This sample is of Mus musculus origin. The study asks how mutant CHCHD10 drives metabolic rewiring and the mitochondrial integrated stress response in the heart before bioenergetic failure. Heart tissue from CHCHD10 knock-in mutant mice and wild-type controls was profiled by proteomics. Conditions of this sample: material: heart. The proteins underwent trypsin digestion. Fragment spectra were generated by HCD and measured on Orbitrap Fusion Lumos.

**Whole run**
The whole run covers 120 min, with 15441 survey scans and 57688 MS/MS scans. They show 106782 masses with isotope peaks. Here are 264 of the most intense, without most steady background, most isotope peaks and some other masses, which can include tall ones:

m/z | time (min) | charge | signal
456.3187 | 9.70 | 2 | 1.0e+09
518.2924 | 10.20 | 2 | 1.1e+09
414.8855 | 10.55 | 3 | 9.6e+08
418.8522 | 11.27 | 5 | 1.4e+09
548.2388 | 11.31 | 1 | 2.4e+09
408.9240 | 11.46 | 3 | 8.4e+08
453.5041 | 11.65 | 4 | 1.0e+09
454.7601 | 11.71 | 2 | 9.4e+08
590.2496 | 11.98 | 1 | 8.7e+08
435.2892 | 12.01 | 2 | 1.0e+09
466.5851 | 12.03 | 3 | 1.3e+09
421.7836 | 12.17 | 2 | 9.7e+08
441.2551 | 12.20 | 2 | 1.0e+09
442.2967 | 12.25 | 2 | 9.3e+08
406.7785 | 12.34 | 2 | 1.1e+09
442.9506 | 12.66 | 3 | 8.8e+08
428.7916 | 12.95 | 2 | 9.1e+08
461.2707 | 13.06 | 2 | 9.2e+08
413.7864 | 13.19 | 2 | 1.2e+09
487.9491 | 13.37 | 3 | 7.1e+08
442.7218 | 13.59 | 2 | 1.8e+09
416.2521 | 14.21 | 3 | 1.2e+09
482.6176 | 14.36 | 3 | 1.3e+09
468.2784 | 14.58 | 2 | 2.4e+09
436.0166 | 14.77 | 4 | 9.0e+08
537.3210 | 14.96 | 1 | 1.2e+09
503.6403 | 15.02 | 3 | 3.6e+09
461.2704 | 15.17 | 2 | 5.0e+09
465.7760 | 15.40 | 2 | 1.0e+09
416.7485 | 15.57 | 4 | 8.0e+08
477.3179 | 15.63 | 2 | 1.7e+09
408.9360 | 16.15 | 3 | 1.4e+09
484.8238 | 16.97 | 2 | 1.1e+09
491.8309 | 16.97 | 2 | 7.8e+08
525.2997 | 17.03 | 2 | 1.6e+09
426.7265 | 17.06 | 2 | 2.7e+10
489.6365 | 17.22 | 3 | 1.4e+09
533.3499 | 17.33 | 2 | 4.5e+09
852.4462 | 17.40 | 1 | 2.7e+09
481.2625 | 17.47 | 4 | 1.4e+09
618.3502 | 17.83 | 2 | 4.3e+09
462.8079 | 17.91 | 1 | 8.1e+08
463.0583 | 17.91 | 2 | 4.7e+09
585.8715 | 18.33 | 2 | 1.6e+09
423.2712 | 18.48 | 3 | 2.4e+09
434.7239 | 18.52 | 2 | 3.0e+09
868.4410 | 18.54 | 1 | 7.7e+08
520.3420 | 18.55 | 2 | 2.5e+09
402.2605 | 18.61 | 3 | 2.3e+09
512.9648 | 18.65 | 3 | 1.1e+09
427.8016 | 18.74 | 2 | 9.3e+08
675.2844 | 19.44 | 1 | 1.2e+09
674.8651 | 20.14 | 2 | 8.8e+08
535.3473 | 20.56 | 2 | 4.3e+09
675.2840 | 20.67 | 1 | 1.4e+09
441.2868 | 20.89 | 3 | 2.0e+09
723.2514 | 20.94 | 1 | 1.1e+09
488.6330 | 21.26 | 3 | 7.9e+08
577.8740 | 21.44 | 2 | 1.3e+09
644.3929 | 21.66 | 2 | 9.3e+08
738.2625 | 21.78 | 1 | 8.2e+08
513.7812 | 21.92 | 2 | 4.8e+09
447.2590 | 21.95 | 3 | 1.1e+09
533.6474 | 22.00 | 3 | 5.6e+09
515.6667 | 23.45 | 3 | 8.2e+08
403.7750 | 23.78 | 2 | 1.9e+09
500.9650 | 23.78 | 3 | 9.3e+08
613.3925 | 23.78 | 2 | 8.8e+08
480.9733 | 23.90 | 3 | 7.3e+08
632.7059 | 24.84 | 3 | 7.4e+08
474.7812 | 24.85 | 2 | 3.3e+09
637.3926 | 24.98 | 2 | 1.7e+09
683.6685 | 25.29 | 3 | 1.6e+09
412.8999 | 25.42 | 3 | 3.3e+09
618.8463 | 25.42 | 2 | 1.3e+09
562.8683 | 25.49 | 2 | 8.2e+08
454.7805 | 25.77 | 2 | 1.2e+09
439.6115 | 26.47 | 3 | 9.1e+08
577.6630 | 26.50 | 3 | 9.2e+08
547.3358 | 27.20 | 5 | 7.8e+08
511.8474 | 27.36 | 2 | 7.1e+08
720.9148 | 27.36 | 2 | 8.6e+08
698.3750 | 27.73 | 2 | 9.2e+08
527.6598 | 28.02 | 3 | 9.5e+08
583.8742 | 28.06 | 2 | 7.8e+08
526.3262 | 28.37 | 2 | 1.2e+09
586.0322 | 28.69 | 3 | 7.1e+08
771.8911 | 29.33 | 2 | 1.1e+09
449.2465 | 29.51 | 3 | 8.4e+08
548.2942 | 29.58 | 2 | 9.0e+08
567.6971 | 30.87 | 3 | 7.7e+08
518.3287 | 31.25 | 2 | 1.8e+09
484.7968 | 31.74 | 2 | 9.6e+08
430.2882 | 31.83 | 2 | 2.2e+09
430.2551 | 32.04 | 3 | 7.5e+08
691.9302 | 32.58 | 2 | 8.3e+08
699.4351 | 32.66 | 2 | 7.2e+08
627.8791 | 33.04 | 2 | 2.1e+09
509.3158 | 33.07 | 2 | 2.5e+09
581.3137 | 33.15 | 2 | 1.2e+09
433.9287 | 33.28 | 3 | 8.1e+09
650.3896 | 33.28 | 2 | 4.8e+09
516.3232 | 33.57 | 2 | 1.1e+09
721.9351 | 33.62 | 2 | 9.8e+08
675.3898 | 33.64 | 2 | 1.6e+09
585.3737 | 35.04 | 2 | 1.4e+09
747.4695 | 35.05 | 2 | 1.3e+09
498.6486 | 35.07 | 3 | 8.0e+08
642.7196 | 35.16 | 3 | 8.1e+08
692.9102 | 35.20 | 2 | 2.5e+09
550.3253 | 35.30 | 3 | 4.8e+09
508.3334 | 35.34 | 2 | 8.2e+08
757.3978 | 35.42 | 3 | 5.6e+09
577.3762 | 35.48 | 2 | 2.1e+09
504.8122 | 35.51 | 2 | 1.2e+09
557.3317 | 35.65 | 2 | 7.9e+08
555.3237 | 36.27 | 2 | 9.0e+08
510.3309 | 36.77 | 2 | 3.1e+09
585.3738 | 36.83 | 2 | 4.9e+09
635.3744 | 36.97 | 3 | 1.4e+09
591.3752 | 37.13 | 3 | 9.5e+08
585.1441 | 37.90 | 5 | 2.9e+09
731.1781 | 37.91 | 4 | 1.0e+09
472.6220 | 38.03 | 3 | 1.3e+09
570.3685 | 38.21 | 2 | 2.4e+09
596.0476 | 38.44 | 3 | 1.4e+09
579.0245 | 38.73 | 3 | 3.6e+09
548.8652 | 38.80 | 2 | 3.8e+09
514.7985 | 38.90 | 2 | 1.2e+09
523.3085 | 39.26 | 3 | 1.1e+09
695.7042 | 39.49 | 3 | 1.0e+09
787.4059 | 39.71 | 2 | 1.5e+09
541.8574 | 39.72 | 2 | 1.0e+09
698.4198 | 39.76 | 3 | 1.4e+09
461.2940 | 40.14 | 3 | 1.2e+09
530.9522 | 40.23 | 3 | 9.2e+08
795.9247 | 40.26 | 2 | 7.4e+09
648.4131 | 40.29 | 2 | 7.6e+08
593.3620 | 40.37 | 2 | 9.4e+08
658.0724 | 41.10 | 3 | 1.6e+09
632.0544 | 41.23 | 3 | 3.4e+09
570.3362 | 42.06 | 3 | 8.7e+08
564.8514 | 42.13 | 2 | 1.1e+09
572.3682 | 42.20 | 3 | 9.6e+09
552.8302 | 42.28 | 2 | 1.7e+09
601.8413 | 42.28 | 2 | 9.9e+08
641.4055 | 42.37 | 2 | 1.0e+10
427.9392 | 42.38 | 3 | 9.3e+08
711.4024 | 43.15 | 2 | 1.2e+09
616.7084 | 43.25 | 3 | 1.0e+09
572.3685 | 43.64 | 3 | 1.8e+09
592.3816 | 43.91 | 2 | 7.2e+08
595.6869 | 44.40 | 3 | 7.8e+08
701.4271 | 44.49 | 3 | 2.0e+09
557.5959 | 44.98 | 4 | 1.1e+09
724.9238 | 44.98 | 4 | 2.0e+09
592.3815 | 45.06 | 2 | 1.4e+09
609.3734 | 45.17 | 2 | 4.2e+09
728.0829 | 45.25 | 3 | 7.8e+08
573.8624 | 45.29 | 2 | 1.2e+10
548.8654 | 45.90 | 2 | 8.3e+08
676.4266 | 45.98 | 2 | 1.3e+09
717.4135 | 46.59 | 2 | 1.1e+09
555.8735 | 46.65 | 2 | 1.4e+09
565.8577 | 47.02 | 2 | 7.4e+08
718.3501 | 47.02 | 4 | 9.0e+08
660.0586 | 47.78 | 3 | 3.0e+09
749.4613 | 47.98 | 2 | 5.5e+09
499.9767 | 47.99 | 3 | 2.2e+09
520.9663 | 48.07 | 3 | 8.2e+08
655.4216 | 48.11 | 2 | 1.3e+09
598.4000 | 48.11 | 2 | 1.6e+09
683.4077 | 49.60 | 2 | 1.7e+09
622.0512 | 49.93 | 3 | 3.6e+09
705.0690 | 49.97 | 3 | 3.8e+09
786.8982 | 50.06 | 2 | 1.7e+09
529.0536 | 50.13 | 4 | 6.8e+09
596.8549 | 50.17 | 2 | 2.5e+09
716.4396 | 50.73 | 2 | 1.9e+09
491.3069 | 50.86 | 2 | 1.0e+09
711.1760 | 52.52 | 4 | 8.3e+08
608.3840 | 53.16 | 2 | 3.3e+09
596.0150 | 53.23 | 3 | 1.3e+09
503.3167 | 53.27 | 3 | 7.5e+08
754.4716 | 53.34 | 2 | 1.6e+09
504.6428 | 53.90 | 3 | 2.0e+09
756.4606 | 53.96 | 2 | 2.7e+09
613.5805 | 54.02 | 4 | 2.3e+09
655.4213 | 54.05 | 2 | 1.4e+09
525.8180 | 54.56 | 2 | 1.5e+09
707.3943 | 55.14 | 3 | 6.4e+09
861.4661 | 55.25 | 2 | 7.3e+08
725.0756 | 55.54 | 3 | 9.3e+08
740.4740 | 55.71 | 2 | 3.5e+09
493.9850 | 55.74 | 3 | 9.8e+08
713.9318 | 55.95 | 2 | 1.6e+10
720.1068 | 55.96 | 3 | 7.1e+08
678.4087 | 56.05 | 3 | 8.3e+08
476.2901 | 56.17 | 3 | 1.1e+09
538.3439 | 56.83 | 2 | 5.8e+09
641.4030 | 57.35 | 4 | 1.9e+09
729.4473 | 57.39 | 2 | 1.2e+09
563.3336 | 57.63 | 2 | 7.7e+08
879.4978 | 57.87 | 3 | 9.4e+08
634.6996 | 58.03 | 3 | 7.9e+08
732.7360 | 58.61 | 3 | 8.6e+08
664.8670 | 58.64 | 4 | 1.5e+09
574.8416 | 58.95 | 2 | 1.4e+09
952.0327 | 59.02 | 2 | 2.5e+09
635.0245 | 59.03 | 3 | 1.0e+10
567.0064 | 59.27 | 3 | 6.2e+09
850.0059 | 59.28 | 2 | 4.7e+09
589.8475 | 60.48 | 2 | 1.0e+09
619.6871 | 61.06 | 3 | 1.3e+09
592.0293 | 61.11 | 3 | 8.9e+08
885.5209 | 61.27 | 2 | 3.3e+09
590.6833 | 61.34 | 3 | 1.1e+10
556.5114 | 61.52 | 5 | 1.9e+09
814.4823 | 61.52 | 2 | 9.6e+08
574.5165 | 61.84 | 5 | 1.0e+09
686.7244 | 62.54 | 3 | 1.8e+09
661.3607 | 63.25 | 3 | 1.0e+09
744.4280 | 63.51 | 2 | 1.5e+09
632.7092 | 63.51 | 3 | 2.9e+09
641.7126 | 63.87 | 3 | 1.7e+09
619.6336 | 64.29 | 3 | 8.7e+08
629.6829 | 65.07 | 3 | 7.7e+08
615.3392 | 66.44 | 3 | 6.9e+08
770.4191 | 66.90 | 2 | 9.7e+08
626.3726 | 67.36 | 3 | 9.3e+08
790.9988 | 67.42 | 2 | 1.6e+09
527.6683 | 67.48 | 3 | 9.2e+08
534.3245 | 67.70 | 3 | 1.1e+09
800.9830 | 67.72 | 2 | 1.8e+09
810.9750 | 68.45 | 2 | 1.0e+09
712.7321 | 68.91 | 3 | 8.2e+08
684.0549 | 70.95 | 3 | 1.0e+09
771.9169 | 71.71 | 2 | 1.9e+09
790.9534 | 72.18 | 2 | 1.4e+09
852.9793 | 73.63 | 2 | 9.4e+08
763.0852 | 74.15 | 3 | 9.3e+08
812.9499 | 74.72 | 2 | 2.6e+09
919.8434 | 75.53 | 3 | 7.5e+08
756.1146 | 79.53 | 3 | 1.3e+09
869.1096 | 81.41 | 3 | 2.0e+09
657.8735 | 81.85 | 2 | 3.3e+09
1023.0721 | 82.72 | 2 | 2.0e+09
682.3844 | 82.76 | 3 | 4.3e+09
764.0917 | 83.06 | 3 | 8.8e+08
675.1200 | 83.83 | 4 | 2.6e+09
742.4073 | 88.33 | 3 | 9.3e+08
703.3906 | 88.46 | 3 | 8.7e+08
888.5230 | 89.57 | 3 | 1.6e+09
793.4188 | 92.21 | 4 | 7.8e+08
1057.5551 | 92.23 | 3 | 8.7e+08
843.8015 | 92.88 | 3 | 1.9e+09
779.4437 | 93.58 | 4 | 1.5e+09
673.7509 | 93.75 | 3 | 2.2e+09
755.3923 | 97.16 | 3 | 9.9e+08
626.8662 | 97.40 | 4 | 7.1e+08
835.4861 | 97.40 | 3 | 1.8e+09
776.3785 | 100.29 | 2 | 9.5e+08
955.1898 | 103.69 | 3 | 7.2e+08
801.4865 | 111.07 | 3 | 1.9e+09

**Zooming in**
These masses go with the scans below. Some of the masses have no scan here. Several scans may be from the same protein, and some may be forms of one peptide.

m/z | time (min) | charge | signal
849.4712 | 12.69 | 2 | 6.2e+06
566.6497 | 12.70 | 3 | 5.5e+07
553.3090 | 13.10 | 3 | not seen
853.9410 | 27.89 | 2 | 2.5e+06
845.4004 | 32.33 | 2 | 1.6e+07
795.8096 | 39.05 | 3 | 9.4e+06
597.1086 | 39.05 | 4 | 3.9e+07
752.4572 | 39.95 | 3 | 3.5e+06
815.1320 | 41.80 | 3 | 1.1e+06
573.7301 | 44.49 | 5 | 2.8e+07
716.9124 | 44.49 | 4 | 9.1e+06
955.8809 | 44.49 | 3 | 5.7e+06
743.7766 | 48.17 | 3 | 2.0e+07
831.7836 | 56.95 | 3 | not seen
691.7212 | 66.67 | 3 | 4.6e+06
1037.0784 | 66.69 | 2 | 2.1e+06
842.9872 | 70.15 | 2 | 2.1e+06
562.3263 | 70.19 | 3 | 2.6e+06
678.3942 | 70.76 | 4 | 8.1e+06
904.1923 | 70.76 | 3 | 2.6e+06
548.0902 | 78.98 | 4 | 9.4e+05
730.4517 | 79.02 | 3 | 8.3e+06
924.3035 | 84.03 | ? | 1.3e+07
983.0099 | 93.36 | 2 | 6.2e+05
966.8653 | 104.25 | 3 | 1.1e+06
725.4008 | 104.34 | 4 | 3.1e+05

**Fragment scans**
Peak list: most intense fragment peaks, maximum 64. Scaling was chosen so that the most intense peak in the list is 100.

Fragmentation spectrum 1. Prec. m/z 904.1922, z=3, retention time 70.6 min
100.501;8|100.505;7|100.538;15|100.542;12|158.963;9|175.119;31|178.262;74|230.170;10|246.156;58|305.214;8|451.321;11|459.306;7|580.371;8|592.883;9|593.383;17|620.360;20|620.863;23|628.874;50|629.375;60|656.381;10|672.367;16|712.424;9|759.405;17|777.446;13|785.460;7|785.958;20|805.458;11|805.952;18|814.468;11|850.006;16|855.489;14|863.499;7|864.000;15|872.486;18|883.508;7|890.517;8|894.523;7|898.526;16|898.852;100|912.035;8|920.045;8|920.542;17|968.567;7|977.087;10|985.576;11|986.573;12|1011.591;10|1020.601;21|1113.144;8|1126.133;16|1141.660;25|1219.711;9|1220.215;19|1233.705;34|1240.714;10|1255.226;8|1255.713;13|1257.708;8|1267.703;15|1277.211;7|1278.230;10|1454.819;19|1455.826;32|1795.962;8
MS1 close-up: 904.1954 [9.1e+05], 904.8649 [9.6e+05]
Peaks accounted for:
175.12: y_1
246.16: y_2
672.37: y_6
759.41: y_7
872.49: y_8
985.58: y_9
1141.66: y_11
1454.82: y_14
628.87: b_8 2+
785.46: b_11 2+
863.50: b_13 2+
920.05: b_14 2+
620.36: b_8-NH3 2+
712.42: b_10-NH3 2+
805.46: b_12-NH3 2+
1011.59: b_16-NH3 2+
898.53: prec-NH3 3+
305.21: tag ion
620.86: b_8-NH3 2+ isotope
629.38: b_8 2+ isotope
864.00: b_13 2+ isotope
920.54: b_14 2+ isotope
986.57: y_9 isotope
1455.83: y_14 isotope
What it could be:
#1 (tmtpro)-RLVSRPQDALEGVILSPSLEAR | probable
Protein: ATPase family AAA domain-containing protein 3A (Atad3a, Q925I1)

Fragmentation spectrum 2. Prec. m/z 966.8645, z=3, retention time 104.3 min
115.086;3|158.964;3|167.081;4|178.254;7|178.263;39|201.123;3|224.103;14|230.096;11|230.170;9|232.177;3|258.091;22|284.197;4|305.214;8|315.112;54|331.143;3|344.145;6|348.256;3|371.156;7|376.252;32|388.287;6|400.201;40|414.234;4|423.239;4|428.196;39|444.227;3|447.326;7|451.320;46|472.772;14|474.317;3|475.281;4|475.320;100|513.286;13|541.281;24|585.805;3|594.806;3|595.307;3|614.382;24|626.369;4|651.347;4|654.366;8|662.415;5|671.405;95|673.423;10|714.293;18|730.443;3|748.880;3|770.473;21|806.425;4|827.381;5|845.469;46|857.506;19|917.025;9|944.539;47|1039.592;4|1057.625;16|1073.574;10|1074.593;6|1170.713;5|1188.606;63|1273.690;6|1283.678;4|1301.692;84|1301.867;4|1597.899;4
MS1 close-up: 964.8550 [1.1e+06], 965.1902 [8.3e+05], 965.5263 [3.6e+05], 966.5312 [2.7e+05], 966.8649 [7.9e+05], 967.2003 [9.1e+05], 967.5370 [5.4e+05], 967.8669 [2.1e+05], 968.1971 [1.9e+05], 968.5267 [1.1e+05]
Peaks accounted for:
451.32: y_1
614.38: y_2
671.41: y_3
770.47: y_4
857.51: y_5
472.77: y_6 2+
1057.63: y_7
1170.71: y_8
1597.90: y_12
376.25: b_1
475.32: b_2
673.42: b_4
730.44: b_5
845.47: b_6
944.54: b_7
1073.57: b_8
1188.61: b_9
1301.69: b_10
1283.68: b_10-H2O
348.26: a_1
447.33: a_2
1273.69: a_10
201.12: int(LS)
230.10: int(PC(cam)-CO)
258.09: int(PC(cam))
284.20: int(GLL)
315.11: int(PC(cam)G)
331.14: int(C(cam)GL)
344.15: int(DVE)
371.16: int(PTGD)
428.20: int(LPC(cam)G)
444.23: int(C(cam)GLL)
541.28: int(PC(cam)GLL)
654.37: int(PC(cam)GLLL)
305.21: tag ion
What it could be:
#1 (tmtpro)-AVPTGDVEDLPC(cam)GLLLSSVGYK(tmtpro) | confident
Protein: NADPH:adrenodoxin oxidoreductase, mitochondrial (Fdxr, Q61578)

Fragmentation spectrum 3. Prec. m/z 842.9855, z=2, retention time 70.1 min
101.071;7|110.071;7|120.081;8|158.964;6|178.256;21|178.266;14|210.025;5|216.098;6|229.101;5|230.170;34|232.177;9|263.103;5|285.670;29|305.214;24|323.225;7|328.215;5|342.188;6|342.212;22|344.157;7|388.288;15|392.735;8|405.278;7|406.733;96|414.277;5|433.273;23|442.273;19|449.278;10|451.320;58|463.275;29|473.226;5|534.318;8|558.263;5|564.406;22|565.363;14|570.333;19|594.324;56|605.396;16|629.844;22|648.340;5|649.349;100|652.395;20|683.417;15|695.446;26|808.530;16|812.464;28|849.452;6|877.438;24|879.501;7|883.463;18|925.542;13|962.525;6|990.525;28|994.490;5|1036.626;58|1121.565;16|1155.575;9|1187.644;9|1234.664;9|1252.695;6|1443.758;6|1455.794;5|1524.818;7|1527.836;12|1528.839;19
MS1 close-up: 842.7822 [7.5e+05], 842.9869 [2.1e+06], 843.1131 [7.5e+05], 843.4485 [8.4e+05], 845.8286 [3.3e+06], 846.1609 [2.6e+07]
Peaks accounted for:
451.32: y_1
564.41: y_2
695.45: y_3
808.53: y_4
1036.63: y_6
1252.70: y_8
433.27: b_1
534.32: b_2
649.35: b_3
877.44: b_5
990.53: b_6
1121.57: b_7
1234.66: b_8
405.28: a_1
849.45: a_5
962.53: a_6
342.19: int(PMI)
473.23: int(PMIM)
101.07: Q immonium
305.21: tag ion
What it could be:
#1 (tmtpro)-QTDPMIMLK(tmtpro) | confident
Protein: WD40 repeat-containing protein SMU1 (Smu1, Q3UKJ7)

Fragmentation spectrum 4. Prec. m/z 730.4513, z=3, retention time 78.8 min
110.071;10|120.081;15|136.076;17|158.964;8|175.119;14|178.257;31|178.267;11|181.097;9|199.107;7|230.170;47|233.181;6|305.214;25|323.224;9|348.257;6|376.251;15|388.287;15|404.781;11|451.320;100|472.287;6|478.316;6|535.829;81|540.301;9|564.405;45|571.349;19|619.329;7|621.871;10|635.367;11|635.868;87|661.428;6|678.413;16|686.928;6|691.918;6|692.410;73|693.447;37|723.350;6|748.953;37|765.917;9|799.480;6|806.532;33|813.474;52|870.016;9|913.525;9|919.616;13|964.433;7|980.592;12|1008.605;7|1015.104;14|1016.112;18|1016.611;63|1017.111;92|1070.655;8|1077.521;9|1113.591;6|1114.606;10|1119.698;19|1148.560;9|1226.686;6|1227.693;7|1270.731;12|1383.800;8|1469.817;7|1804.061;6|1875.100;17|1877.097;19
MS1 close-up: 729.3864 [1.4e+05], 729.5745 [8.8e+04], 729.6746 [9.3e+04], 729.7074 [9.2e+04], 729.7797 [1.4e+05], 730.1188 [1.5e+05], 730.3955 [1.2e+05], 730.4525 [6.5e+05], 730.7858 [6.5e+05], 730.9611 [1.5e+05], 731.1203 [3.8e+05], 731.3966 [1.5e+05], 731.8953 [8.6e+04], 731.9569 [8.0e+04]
Peaks accounted for:
451.32: y_1
564.41: y_2
693.45: y_3
806.53: y_4
919.62: y_5
1119.70: y_7
376.25: b_1
404.78: b_2 2+
478.32: b_3 2+
1070.66: b_4
535.83: b_4 2+
571.35: b_5 2+
1270.73: b_6
635.87: b_6 2+
692.41: b_7 2+
748.95: b_8 2+
813.47: b_9 2+
870.02: b_10 2+
348.26: a_1
120.08: F immonium
305.21: tag ion
What it could be:
#1 (tmtpro)-AK(tmtpro)FDAELLEIK(tmtpro) | confident
Protein: RWD domain-containing protein 1 (Rwdd1, Q9CQK7)

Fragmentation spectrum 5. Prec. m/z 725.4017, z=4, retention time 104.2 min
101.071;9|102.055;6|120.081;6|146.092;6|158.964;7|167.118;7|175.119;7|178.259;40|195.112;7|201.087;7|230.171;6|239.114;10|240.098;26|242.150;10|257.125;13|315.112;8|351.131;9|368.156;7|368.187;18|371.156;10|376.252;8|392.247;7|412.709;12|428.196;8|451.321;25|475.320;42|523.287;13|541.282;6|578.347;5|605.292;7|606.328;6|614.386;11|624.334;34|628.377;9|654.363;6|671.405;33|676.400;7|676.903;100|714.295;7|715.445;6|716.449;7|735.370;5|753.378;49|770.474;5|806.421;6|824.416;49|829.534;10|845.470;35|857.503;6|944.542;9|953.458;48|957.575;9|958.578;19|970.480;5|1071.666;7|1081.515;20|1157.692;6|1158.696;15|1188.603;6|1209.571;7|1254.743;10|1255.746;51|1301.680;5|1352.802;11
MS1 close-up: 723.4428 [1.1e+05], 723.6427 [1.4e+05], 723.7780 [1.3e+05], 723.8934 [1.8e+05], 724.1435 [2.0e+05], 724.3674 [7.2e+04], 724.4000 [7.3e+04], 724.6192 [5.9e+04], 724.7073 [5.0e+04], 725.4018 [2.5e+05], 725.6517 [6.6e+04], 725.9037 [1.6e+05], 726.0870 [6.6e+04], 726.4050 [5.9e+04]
The same neutral mass as scan 2, at another charge and at about the same time. The peaks in common include that scan's b_6, b_7, b_9, y_1, y_2, y_3, y_4 and y_5.
Peaks accounted for:
451.32: y_1
614.39: y_2
671.41: y_3
770.47: y_4
857.50: y_5
376.25: b_1
475.32: b_2
845.47: b_6
944.54: b_7
1188.60: b_9
102.06: E immonium
What it could be:
#1 (tmtpro)-AVPTGDVEDLPC(cam)GLLLSSVGYK(tmtpro) | confident
Protein: NADPH:adrenodoxin oxidoreductase, mitochondrial (Fdxr, Q61578)

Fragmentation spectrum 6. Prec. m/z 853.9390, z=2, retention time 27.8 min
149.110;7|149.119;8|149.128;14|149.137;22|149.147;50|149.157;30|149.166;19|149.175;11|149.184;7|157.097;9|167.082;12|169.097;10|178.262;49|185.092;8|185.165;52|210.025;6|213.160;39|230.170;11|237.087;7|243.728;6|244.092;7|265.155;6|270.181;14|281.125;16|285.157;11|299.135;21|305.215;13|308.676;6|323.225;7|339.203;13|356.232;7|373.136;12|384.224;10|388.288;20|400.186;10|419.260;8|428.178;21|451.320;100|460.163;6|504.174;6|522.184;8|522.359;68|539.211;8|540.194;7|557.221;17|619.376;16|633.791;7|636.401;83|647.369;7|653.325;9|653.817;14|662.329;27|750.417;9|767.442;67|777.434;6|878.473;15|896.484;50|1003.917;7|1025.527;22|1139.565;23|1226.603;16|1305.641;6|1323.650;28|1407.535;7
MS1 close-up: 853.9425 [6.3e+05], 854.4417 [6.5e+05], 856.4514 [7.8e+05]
Peaks accounted for:
451.32: y_1
522.36: y_2
636.40: y_3
767.44: y_4
896.48: y_5
1025.53: y_6
1139.57: y_7
1226.60: y_8
1323.65: y_9
662.33: y_9 2+
213.16: b_2
270.18: b_3
384.22: b_4
619.38: y_3-NH3
750.42: y_4-NH3
878.47: y_5-H2O
1305.64: y_9-H2O
653.33: y_9-H2O 2+
653.82: y_9-NH3 2+
185.17: a_2
356.23: a_4
157.10: int(PS-CO)
167.08: int(PS-H2O)
185.09: int(PS)
244.09: int(NE)
281.13: int(NPS-H2O)
285.16: int(LGN)
299.14: int(NPS)
373.14: int(NEE)
428.18: int(PSNE)
504.17: int(NEEM)
557.22: int(PSNEE)
305.22: tag ion
What it could be:
#1 VLGNPSNEEMNAK(tmtpro) | confident
Protein: Myosin light chain 1/3, skeletal muscle isoform (Myl1, P05977)

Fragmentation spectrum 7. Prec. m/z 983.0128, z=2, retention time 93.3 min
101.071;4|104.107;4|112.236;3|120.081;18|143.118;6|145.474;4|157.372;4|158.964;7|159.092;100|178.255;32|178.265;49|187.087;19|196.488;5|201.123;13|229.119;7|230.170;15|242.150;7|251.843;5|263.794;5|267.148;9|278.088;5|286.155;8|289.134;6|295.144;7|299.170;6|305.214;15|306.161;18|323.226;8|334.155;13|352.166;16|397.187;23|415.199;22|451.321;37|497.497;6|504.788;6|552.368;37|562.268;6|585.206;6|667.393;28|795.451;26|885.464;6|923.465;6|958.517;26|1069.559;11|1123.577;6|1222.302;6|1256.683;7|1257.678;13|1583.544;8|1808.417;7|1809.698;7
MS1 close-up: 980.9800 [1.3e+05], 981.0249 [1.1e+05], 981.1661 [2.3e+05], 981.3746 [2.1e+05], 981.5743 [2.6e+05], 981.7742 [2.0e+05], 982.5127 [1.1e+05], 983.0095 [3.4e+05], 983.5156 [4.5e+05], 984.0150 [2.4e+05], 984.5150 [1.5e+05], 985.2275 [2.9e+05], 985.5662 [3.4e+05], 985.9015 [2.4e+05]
Peaks accounted for:
451.32: y_1
552.37: y_2
667.39: y_3
795.45: y_4
958.52: y_5
1256.68: y_8
229.12: b_2
415.20: b_3
562.27: b_4
1069.56: y_6-NH3
397.19: b_3-H2O
201.12: a_2
242.15: int(LQ)
267.15: int(FF-CO)
286.16: int(VW)
295.14: int(FF)
299.17: int(GLQ)
306.16: int(WF-CO)
334.16: int(WF)
352.17: int(FFG)
101.07: Q immonium
120.08: F immonium
159.09: W immonium
305.21: tag ion
What it could be:
#1 EVWFFGLQYQDTK(tmtpro) | confident
Protein: Moesin (Msn, P26041)

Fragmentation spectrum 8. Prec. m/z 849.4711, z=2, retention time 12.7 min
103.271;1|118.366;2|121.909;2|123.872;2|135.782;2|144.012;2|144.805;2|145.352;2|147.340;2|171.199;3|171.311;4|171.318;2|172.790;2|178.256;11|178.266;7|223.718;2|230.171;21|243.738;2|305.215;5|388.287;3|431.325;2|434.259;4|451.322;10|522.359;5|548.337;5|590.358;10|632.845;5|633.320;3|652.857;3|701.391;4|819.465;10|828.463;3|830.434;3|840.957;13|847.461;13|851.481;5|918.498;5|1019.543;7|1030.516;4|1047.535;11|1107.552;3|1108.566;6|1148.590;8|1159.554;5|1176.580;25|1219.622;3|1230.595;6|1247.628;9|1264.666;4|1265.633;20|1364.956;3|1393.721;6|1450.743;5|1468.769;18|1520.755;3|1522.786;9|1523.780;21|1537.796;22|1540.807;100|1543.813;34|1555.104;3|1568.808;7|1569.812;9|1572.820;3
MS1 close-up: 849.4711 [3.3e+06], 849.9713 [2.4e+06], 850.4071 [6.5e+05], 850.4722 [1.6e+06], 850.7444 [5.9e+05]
Peaks accounted for:
451.32: y_1
522.36: y_2
851.48: y_5
1108.57: y_7
1264.67: y_8
632.85: y_8 2+
434.26: b_1
590.36: b_2
847.46: b_4
918.50: b_5
1047.54: b_6
1176.58: b_7
1247.63: b_8
701.39: b_3-NH3
830.43: b_4-NH3
1030.52: b_6-NH3
1159.55: b_7-NH3
1230.60: b_8-NH3
819.47: a_4
1019.54: a_6
1148.59: a_7
1219.62: a_8
840.96: prec-NH3 2+
305.22: tag ion
What it could be:
#1 (tmtpro)-ERQEAEEAK(tmtpro) | confident
Protein: Moesin (Msn, P26041)

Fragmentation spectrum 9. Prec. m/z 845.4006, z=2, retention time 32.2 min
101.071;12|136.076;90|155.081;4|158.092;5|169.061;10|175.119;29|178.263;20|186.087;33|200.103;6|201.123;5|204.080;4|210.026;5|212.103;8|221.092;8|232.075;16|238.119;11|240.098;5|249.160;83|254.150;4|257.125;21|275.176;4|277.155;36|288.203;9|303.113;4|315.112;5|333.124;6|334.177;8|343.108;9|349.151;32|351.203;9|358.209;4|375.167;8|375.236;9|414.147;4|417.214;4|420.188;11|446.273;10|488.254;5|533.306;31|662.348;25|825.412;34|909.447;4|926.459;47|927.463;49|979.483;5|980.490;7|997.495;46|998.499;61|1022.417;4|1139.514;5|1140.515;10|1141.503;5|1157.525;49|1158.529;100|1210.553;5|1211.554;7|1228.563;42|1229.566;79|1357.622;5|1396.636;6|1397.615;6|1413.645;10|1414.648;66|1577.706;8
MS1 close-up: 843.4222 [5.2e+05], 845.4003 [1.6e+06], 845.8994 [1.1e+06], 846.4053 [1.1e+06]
Peaks accounted for: -
What it could be: no confident match

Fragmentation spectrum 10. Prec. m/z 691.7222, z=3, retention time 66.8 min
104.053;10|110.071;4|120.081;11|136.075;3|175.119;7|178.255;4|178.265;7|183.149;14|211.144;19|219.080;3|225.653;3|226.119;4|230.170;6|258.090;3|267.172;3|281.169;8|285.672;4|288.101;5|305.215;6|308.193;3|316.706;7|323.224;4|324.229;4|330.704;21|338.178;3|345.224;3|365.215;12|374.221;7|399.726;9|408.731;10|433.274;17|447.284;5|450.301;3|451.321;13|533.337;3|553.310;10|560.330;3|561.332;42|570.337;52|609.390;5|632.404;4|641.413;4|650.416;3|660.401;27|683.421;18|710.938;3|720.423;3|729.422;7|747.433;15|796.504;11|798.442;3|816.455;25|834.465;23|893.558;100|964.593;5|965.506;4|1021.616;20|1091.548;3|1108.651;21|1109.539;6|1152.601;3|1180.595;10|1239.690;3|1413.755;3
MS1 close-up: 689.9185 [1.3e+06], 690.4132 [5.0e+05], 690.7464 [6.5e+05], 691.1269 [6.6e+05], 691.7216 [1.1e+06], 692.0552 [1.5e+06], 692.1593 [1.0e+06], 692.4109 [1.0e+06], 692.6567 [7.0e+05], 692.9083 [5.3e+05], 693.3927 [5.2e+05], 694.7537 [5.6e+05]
Peaks accounted for:
175.12: y_1
345.22: y_3
570.34: y_5
285.67: y_5 2+
683.42: y_6
796.50: y_7
893.56: y_8
447.28: y_8 2+
964.59: y_9
1021.62: y_10
1108.65: y_11
1239.69: y_12
1413.76: y_14
433.27: b_1
561.33: b_2
660.40: b_3
747.43: b_4
834.47: b_5
965.51: b_6
1180.60: b_9
553.31: y_5-NH3
729.42: b_4-H2O
816.46: b_5-H2O
1091.55: b_8-H2O
533.34: a_2
632.40: a_3
1152.60: a_9
183.15: int(PL-CO)
211.14: int(PL)
219.08: int(SM)
226.12: int(PQ)
324.23: int(PLL)
104.05: M immonium
305.22: tag ion
What it could be:
#1 (tmtpro)-QQVSSMSGAPLLPQGLR | confident
Protein: Microtubule-associated protein tau (Mapt, P10637)

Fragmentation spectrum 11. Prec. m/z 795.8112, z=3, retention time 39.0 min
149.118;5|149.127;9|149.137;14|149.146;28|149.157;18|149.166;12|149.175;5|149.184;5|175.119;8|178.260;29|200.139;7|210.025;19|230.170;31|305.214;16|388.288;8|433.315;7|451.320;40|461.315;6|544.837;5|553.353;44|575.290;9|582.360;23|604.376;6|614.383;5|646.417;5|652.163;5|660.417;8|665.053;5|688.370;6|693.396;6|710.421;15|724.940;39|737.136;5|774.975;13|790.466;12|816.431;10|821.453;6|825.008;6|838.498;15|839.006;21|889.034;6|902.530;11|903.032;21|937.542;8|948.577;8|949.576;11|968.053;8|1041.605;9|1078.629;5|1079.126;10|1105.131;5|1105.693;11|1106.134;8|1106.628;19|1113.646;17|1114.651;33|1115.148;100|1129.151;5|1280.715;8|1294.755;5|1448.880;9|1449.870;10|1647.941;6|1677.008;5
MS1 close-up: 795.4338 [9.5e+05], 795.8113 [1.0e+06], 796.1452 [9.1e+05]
Peaks accounted for:
451.32: y_1
582.36: y_2
710.42: y_3
937.54: y_5
1280.72: y_8
461.32: b_1
1105.69: b_4
553.35: b_4 2+
660.42: b_6 2+
1448.88: b_7
724.94: b_7 2+
838.50: b_9 2+
902.53: b_10 2+
968.05: b_11 2+
693.40: y_3-NH3
821.45: y_4-NH3
544.84: b_4-NH3 2+
433.32: a_1
305.21: tag ion
839.01: b_9 2+ isotope
903.03: b_10 2+ isotope
What it could be:
#1 (tmtpro)-RK(tmtpro)PDTIEVQQMK(tmtpro) | confident
Protein: Moesin (Msn, P26041) (or a close relative)

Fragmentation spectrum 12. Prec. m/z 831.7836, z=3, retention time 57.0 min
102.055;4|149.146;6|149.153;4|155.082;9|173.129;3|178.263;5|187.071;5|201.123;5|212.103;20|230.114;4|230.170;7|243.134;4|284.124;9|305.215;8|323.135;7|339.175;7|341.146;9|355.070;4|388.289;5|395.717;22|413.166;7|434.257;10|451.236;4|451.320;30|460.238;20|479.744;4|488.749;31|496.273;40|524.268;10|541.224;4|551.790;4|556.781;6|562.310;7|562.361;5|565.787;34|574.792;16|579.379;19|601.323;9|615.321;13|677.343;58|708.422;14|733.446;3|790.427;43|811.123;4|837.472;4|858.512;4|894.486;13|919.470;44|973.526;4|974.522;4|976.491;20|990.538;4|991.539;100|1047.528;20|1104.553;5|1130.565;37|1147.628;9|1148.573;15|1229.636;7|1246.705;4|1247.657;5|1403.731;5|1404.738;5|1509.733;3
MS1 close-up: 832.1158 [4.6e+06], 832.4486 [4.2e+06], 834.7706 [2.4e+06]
Peaks accounted for:
451.32: y_1
579.38: y_2
708.42: y_3
837.47: y_4
894.49: y_5
991.54: y_6
496.27: y_6 2+
1147.63: y_8
1246.71: y_9
434.26: b_1
562.31: b_2
677.34: b_3
790.43: b_4
919.47: b_5
976.49: b_6
1047.53: b_7
1148.57: b_8
1403.73: b_11
973.53: y_6-H2O
1130.57: b_8-H2O
1229.64: b_9-H2O
155.08: int(PG)
173.13: int(TV-CO)
187.07: int(EG)
201.12: int(TV)
212.10: int(GAT-H2O)
230.11: int(GAT)
243.13: int(LE)
284.12: int(PGE)
413.17: int(PGEE)
541.22: int(PGEEQ)
102.06: E immonium
305.22: tag ion
974.52: y_6-H2O isotope
1404.74: b_11 isotope
What it could be:
#1 (tmtpro)-EQDLEGATVVGVPGEEQK(tmtpro) | confident
Protein: Microtubule-associated protein tau (Mapt, P10637)

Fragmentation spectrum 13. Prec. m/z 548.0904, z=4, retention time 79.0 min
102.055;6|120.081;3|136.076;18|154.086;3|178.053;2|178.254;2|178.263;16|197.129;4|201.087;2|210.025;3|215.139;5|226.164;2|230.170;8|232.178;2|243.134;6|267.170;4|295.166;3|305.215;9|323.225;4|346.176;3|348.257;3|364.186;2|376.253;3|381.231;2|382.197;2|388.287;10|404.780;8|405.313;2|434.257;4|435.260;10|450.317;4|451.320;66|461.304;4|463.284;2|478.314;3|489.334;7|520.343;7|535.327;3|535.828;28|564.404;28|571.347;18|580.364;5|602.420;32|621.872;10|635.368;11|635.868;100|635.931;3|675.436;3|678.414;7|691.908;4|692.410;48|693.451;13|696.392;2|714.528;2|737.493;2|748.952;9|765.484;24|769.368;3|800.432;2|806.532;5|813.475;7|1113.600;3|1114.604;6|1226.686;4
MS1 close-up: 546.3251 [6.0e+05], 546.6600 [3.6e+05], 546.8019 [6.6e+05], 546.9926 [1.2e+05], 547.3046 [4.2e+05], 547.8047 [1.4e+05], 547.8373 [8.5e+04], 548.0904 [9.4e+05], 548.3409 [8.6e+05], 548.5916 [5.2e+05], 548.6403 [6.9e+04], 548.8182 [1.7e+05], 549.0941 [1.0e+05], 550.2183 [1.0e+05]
Same neutral mass as scan 4, in a different charge state and at about the same time. Recurring here: that scan's b_6 2+, b_7 2+, b_8 2+, b_9 2+, y_1, y_2, y_3 and y_4.
Peaks accounted for:
451.32: y_1
226.16: y_1 2+
564.40: y_2
693.45: y_3
806.53: y_4
376.25: b_1
404.78: b_2 2+
478.31: b_3 2+
535.83: b_4 2+
571.35: b_5 2+
635.87: b_6 2+
692.41: b_7 2+
748.95: b_8 2+
813.48: b_9 2+
675.44: y_3-H2O
348.26: a_1
201.09: int(AE)
215.14: int(EL-CO)
243.13: int(EL)
102.06: E immonium
120.08: F immonium
305.22: tag ion
What it could be:
#1 (tmtpro)-AK(tmtpro)FDAELLEIK(tmtpro) | confident
Protein: RWD domain-containing protein 1 (Rwdd1, Q9CQK7)

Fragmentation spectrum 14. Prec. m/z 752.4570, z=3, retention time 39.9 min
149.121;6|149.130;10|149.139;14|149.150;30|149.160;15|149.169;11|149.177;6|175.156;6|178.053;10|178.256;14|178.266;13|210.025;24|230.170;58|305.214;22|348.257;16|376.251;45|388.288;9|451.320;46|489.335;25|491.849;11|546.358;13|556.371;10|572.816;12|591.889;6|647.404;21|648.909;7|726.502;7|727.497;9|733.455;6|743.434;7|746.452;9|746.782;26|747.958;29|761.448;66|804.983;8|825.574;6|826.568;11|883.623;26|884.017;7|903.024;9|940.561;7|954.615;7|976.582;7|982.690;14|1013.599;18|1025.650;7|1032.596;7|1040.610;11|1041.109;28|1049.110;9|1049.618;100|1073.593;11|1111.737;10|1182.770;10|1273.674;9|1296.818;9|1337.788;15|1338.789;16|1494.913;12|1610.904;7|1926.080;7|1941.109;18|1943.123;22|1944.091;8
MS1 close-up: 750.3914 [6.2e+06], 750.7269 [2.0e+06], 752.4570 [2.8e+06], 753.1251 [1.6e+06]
Peaks accounted for:
451.32: y_1
883.62: y_2
982.69: y_3
491.85: y_3 2+
1111.74: y_4
556.37: y_4 2+
1182.77: y_5
591.89: y_5 2+
1296.82: y_6
648.91: y_6 2+
1494.91: y_8
747.96: y_8 2+
804.98: y_9 2+
884.02: y_11 2+
940.56: y_12 2+
376.25: b_1
489.34: b_2
546.36: b_3
647.40: b_4
761.45: b_5
1073.59: b_8
1273.67: b_10
903.02: b_12 2+
743.43: b_5-H2O
348.26: a_1
733.46: a_5
746.45: prec-H2O 3+
746.78: prec-NH3 3+
305.21: tag ion
What it could be:
#1 (tmtpro)-ALGTNPTNAEVK(tmtpro)K(tmtpro) | confident
Protein: Myosin light chain 1/3, skeletal muscle isoform (Myl1, P05977)

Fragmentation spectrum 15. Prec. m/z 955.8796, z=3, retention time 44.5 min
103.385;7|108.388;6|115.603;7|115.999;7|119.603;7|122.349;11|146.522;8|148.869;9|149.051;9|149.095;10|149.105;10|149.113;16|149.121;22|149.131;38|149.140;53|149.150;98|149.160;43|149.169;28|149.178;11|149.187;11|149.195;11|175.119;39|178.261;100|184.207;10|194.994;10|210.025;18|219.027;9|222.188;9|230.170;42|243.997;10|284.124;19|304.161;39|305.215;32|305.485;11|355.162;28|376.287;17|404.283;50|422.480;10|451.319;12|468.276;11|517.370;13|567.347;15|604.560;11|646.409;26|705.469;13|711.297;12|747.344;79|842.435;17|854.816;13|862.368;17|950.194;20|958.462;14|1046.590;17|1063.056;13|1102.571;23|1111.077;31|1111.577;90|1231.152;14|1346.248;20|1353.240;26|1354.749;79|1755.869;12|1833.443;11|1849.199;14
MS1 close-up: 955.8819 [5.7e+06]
Peaks accounted for:
175.12: y_1
304.16: y_2
747.34: y_5
862.37: y_6
404.28: b_1
517.37: b_2
646.41: b_3
376.29: a_1
305.22: tag ion
What it could be:
#1 (tmtpro)-VLEQHK(tmtpro)LNK(tmtpro)DQWEER selected as M+1 | likely
#2 (tmtpro)-VLEQHK(tmtpro)LTK(tmtpro)EQWEER | unlikely
The fragments do not clearly separate these candidates.
Protein: Moesin (Msn, P26041), if the peptide is right

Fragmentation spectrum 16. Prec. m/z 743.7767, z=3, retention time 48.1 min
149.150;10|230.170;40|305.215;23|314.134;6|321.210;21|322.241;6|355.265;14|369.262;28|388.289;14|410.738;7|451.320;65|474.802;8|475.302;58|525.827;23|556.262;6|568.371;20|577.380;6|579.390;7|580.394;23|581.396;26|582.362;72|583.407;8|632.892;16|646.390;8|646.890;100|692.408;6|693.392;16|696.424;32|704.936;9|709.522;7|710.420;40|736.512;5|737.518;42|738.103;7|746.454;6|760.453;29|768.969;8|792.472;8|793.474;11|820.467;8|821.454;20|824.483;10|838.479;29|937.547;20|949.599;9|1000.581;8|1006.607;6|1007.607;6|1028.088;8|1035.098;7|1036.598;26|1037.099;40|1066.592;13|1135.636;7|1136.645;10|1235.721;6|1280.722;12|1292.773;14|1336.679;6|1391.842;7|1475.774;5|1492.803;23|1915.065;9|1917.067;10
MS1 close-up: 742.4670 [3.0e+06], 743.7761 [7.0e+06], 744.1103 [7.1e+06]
Against scan 11, this peptide measures about 156.10 Da lighter. Shared peaks include scan 11's y_1, y_2, y_3, y_5 and y_8. Moved by the same mass, divided by the ion's charge: that scan's b_4 to 949.60 (b_3 here), b_4 2+ to 475.30 (b_3 2+ here), b_7 to 1292.77 (b_6 here), b_7 2+ to 646.89 (b_6 2+ here), b_9 2+ to 760.45 (b_8 2+ here).
Peaks accounted for:
451.32: y_1
582.36: y_2
710.42: y_3
838.48: y_4
937.55: y_5
1066.59: y_6
1280.72: y_8
1492.80: y_10
737.52: b_1
369.26: b_1 2+
949.60: b_3
475.30: b_3 2+
525.83: b_4 2+
1292.77: b_6
646.89: b_6 2+
1391.84: b_7
696.42: b_7 2+
760.45: b_8 2+
824.48: b_9 2+
692.41: y_3-H2O
693.39: y_3-NH3
820.47: y_4-H2O
821.45: y_4-NH3
1475.77: y_10-NH3
709.52: a_1
738.10: prec-NH3 3+
314.13: int(PDT)
556.26: int(PDTIE)
305.22: tag ion
What it could be:
#1 (tmtpro)-K(tmtpro)PDTIEVQQMK(tmtpro) | confident
Protein: Moesin (Msn, P26041) (or a close relative)

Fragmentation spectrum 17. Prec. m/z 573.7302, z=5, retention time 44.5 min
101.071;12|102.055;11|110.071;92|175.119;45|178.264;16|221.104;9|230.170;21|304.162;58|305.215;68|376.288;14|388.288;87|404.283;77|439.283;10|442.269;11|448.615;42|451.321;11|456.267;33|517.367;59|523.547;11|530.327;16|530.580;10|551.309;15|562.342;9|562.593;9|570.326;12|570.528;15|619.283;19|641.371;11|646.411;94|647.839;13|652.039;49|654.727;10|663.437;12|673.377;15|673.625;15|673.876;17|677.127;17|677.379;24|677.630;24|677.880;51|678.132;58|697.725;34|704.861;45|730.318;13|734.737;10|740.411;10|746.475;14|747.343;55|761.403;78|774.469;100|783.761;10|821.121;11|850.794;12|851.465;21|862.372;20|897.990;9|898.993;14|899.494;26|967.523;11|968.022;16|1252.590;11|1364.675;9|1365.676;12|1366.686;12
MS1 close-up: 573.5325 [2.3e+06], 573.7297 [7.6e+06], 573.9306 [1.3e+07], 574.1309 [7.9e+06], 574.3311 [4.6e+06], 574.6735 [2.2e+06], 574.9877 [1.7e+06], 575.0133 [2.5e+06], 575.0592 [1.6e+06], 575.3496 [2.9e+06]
Peaks accounted for:
175.12: y_1
304.16: y_2
619.28: y_4
747.34: y_5
862.37: y_6
647.84: y_7 2+
704.86: y_8 2+
761.40: y_9 2+
652.04: y_10 3+
697.73: y_11 3+
740.41: y_12 3+
821.12: y_14 3+
404.28: b_1
517.37: b_2
646.41: b_3
774.47: b_4
456.27: b_5 2+
448.62: b_6 3+
730.32: y_5-NH3
376.29: a_1
746.48: a_4
570.33: prec-NH3 5+
101.07: Q immonium
102.06: E immonium
110.07: H immonium
305.22: tag ion
570.53: prec-NH3 5+ isotope
What it could be:
#1 (tmtpro)-VLEQHK(tmtpro)LNK(tmtpro)DQWEER | confident
Protein: Moesin (Msn, P26041)

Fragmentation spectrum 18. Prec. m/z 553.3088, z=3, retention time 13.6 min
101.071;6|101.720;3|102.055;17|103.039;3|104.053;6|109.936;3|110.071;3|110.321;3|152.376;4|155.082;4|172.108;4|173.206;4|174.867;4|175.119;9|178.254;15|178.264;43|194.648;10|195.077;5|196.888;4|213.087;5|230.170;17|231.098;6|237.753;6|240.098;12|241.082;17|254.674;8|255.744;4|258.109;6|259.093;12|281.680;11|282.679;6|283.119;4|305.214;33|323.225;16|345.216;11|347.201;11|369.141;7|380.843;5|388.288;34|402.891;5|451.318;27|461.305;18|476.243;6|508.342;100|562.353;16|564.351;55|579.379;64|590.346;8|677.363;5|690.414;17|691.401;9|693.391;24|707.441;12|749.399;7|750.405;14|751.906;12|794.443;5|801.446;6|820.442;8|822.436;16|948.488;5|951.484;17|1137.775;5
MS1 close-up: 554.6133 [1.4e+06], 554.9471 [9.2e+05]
Peaks accounted for:
451.32: y_1
508.34: y_2
254.67: y_2 2+
579.38: y_3
707.44: y_4
564.35: b_2
282.68: b_2 2+
693.39: b_3
347.20: b_3 2+
822.44: b_4
951.48: b_5
476.24: b_5 2+
562.35: y_3-NH3
281.68: y_3-NH3 2+
690.41: y_4-NH3
948.49: y_6-NH3
794.44: a_4
231.10: int(EE-CO)
240.10: int(EQ-H2O)
241.08: int(EE-H2O)
258.11: int(EQ)
259.09: int(EE)
820.44: int(K(tmtpro)EEE)
101.07: Q immonium
102.06: E immonium
104.05: M immonium
305.21: tag ion
What it could be:
#1 MK(tmtpro)EEEQAGK(tmtpro) | confident
Protein: RWD domain-containing protein 1 (Rwdd1, Q9CQK7)

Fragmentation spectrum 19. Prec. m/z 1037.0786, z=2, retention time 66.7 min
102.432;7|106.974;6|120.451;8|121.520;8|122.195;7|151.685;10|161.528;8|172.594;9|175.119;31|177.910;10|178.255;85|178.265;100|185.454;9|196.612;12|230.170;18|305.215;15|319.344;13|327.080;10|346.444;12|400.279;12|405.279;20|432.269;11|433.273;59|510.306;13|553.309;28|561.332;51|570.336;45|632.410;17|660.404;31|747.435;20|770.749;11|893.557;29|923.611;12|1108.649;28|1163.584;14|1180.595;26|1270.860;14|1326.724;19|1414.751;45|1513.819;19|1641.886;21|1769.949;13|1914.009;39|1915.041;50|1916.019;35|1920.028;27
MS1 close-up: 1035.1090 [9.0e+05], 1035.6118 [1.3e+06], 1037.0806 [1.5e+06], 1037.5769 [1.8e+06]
Same neutral mass as scan 10, in a different charge state and at about the same time. Recurring here: scan 10's b_2, b_3, b_4, b_9, y_1, y_5, y_8 and y_11.
Peaks accounted for:
175.12: y_1
570.34: y_5
893.56: y_8
1108.65: y_11
1326.72: y_13
433.27: b_1
561.33: b_2
660.40: b_3
747.44: b_4
1180.60: b_9
553.31: y_5-NH3
405.28: a_1
632.41: a_3
305.22: tag ion
What it could be:
#1 (tmtpro)-QQVSSMSGAPLLPQGLR | confident
Protein: Microtubule-associated protein tau (Mapt, P10637)

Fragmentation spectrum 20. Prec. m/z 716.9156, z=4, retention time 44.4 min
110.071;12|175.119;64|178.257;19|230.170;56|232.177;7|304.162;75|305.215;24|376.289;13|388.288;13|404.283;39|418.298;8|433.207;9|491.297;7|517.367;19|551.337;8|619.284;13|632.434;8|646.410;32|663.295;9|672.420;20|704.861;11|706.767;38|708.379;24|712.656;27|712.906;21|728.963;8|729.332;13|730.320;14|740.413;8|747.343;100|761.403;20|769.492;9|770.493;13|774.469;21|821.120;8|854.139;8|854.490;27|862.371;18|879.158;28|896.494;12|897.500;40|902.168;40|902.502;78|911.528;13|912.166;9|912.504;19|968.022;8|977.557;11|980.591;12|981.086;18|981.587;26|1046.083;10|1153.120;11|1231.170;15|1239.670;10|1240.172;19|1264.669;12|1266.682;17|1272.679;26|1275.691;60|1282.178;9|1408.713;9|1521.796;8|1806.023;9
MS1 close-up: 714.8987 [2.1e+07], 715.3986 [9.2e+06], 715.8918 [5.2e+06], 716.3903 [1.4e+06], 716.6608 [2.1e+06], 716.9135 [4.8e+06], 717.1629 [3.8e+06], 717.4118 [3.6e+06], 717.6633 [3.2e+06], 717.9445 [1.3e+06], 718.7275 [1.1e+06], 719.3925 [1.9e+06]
The same neutral mass as scan 17, in a different charge state and at about the same time. The peaks in common include that scan's y_2, y_4, y_5, y_6, y_8 2+, y_9 2+, y_12 3+ and y_14 3+.
Peaks accounted for:
175.12: y_1
304.16: y_2
433.21: y_3
619.28: y_4
747.34: y_5
862.37: y_6
1408.71: y_8
704.86: y_8 2+
1521.80: y_9
761.40: y_9 2+
977.56: y_10 2+
1046.08: y_11 2+
740.41: y_12 3+
1231.17: y_14 2+
821.12: y_14 3+
404.28: b_1
517.37: b_2
646.41: b_3
774.47: b_4
911.53: b_5
672.42: b_6 2+
728.96: b_7 2+
706.77: b_10 3+
854.49: b_13 3+
897.50: b_14 3+
729.33: y_5-H2O
730.32: y_5-NH3
376.29: a_1
712.66: prec-NH3 4+
110.07: H immonium
305.22: tag ion
712.91: prec-NH3 4+ isotope
What it could be:
#1 (tmtpro)-VLEQHK(tmtpro)LNK(tmtpro)DQWEER | probable
Protein: Moesin (Msn, P26041)

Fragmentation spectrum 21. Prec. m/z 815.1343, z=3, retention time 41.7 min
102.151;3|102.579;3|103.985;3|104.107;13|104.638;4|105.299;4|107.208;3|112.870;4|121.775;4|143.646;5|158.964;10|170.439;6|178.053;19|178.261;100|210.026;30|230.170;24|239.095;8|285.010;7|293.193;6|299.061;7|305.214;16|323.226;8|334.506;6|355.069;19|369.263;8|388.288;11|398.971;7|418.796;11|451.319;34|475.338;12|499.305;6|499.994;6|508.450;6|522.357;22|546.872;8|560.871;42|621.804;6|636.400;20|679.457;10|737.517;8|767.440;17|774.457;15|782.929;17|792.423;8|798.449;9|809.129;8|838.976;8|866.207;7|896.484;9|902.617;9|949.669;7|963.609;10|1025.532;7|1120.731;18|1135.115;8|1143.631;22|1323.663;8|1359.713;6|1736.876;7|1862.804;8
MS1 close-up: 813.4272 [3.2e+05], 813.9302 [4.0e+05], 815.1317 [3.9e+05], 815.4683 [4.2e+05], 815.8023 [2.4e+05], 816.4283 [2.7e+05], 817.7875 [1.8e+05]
Compared with scan 6, the neutral mass is about 736.52 Da heavier. Recurring here: that scan's y_1, y_2, y_3, y_4, y_5, y_6 and y_9. Shifted by that mass: scan 6's b_2 to 949.67 (b_3 here), b_4 to 1120.73 (b_5 here).
Peaks accounted for:
451.32: y_1
522.36: y_2
636.40: y_3
767.44: y_4
896.48: y_5
1025.53: y_6
1323.66: y_9
737.52: b_1
369.26: b_1 2+
418.80: b_2 2+
949.67: b_3
475.34: b_3 2+
1120.73: b_5
560.87: b_5 2+
774.46: b_9 2+
838.98: b_10 2+
809.13: prec-H2O 3+
305.21: tag ion
What it could be:
#1 (tmtpro)-K(tmtpro)VLGNPSNEEMNAK(tmtpro) | confident
Protein: Myosin light chain 1/3, skeletal muscle isoform (Myl1, P05977)

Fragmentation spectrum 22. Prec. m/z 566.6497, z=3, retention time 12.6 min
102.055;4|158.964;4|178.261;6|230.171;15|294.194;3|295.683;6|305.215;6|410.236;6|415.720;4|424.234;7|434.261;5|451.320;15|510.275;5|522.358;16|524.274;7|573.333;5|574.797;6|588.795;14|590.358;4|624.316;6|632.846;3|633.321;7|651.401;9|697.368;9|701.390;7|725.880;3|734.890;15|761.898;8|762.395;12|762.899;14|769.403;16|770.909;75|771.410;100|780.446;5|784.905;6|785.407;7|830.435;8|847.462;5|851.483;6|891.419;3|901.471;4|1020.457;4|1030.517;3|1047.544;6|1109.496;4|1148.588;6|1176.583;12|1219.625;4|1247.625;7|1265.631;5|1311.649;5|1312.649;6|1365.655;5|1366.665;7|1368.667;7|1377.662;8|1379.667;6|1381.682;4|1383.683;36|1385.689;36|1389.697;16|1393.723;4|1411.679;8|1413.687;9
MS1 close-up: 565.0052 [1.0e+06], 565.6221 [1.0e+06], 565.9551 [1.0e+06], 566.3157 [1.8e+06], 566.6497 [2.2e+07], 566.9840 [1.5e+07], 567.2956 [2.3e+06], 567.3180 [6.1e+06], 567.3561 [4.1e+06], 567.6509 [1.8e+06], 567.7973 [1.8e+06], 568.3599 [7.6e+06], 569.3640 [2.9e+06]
Same neutral mass as scan 8, in a different charge state and at about the same time. Recurring here: scan 8's b_4, b_6, b_7, b_8, y_1, y_2, y_5 and y_8 2+.
Peaks accounted for:
451.32: y_1
522.36: y_2
651.40: y_3
780.45: y_4
851.48: y_5
632.85: y_8 2+
434.26: b_1
590.36: b_2
295.68: b_2 2+
847.46: b_4
424.23: b_4 2+
1047.54: b_6
524.27: b_6 2+
1176.58: b_7
588.80: b_7 2+
1247.63: b_8
624.32: b_8 2+
573.33: b_2-NH3
701.39: b_3-NH3
830.44: b_4-NH3
415.72: b_4-NH3 2+
901.47: b_5-NH3
1030.52: b_6-NH3
1148.59: a_7
1219.63: a_8
102.06: E immonium
305.22: tag ion
What it could be:
#1 (tmtpro)-ERQEAEEAK(tmtpro) | confident
Protein: Moesin (Msn, P26041)

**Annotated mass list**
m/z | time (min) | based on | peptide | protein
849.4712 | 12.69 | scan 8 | (tmtpro)-ERQEAEEAK(tmtpro) | Msn
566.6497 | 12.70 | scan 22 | (tmtpro)-ERQEAEEAK(tmtpro) | Msn
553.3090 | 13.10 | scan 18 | MK(tmtpro)EEEQAGK(tmtpro) | Rwdd1
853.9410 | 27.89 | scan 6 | VLGNPSNEEMNAK(tmtpro) | Myl1
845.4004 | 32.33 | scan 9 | unlabelled | -
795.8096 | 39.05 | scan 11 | (tmtpro)-RK(tmtpro)PDTIEVQQMK(tmtpro) | Msn (or a close relative)
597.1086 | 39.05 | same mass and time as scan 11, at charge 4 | (tmtpro)-RK(tmtpro)PDTIEVQQMK(tmtpro) | Msn (or a close relative)
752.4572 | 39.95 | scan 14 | (tmtpro)-ALGTNPTNAEVK(tmtpro)K(tmtpro) | Myl1
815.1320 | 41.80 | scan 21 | (tmtpro)-K(tmtpro)VLGNPSNEEMNAK(tmtpro) | Myl1
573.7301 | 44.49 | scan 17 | (tmtpro)-VLEQHK(tmtpro)LNK(tmtpro)DQWEER | Msn
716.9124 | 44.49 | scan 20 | (tmtpro)-VLEQHK(tmtpro)LNK(tmtpro)DQWEER | Msn
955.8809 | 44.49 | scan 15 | (tmtpro)-VLEQHK(tmtpro)LNK(tmtpro)DQWEER selected as M+1 (uncertain) | Msn, if the peptide is right
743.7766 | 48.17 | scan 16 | (tmtpro)-K(tmtpro)PDTIEVQQMK(tmtpro) | Msn (or a close relative)
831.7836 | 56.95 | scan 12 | (tmtpro)-EQDLEGATVVGVPGEEQK(tmtpro) | Mapt
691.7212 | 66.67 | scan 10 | (tmtpro)-QQVSSMSGAPLLPQGLR | Mapt
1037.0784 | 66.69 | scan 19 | (tmtpro)-QQVSSMSGAPLLPQGLR | Mapt
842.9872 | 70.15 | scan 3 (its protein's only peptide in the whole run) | (tmtpro)-QTDPMIMLK(tmtpro) | Smu1 (rests on one peptide)
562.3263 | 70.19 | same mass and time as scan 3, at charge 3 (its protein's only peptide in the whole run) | (tmtpro)-QTDPMIMLK(tmtpro) | Smu1 (rests on one peptide)
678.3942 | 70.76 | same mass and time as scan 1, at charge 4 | (tmtpro)-RLVSRPQDALEGVILSPSLEAR | Atad3a
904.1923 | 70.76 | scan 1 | (tmtpro)-RLVSRPQDALEGVILSPSLEAR | Atad3a
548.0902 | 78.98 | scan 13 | (tmtpro)-AK(tmtpro)FDAELLEIK(tmtpro) | Rwdd1
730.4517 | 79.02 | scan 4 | (tmtpro)-AK(tmtpro)FDAELLEIK(tmtpro) | Rwdd1
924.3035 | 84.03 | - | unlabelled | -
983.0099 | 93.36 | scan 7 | EVWFFGLQYQDTK(tmtpro) | Msn
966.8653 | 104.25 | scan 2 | (tmtpro)-AVPTGDVEDLPC(cam)GLLLSSVGYK(tmtpro) | Fdxr
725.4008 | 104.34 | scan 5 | (tmtpro)-AVPTGDVEDLPC(cam)GLLLSSVGYK(tmtpro) | Fdxr

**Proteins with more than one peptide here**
- Scans 4, 13 and 18: 2 peptides of RWD domain-containing protein 1 (Rwdd1, Q9CQK7). These scans cover residues 156-166 and 170-178 of its 243 residues.
- Scans 6, 14 and 21: 3 peptides of Myosin light chain 1/3, skeletal muscle isoform (Myl1, P05977). These scans cover residues 75-100 of its 188 residues.
- Scans 7, 8, 11, 16, 17, 20 and 22: 5 peptides of Moesin (Msn, P26041). These scans cover residues 41-53, 157-171, 295-306 and 392-400 of its 577 residues. 2 of the peptides could also come from a close relative. Scan 15 may belong here too.
- Scans 10, 12 and 19: 2 peptides of Microtubule-associated protein tau (Mapt, P10637). These scans cover residues 131-147 and 292-309 of its 733 residues.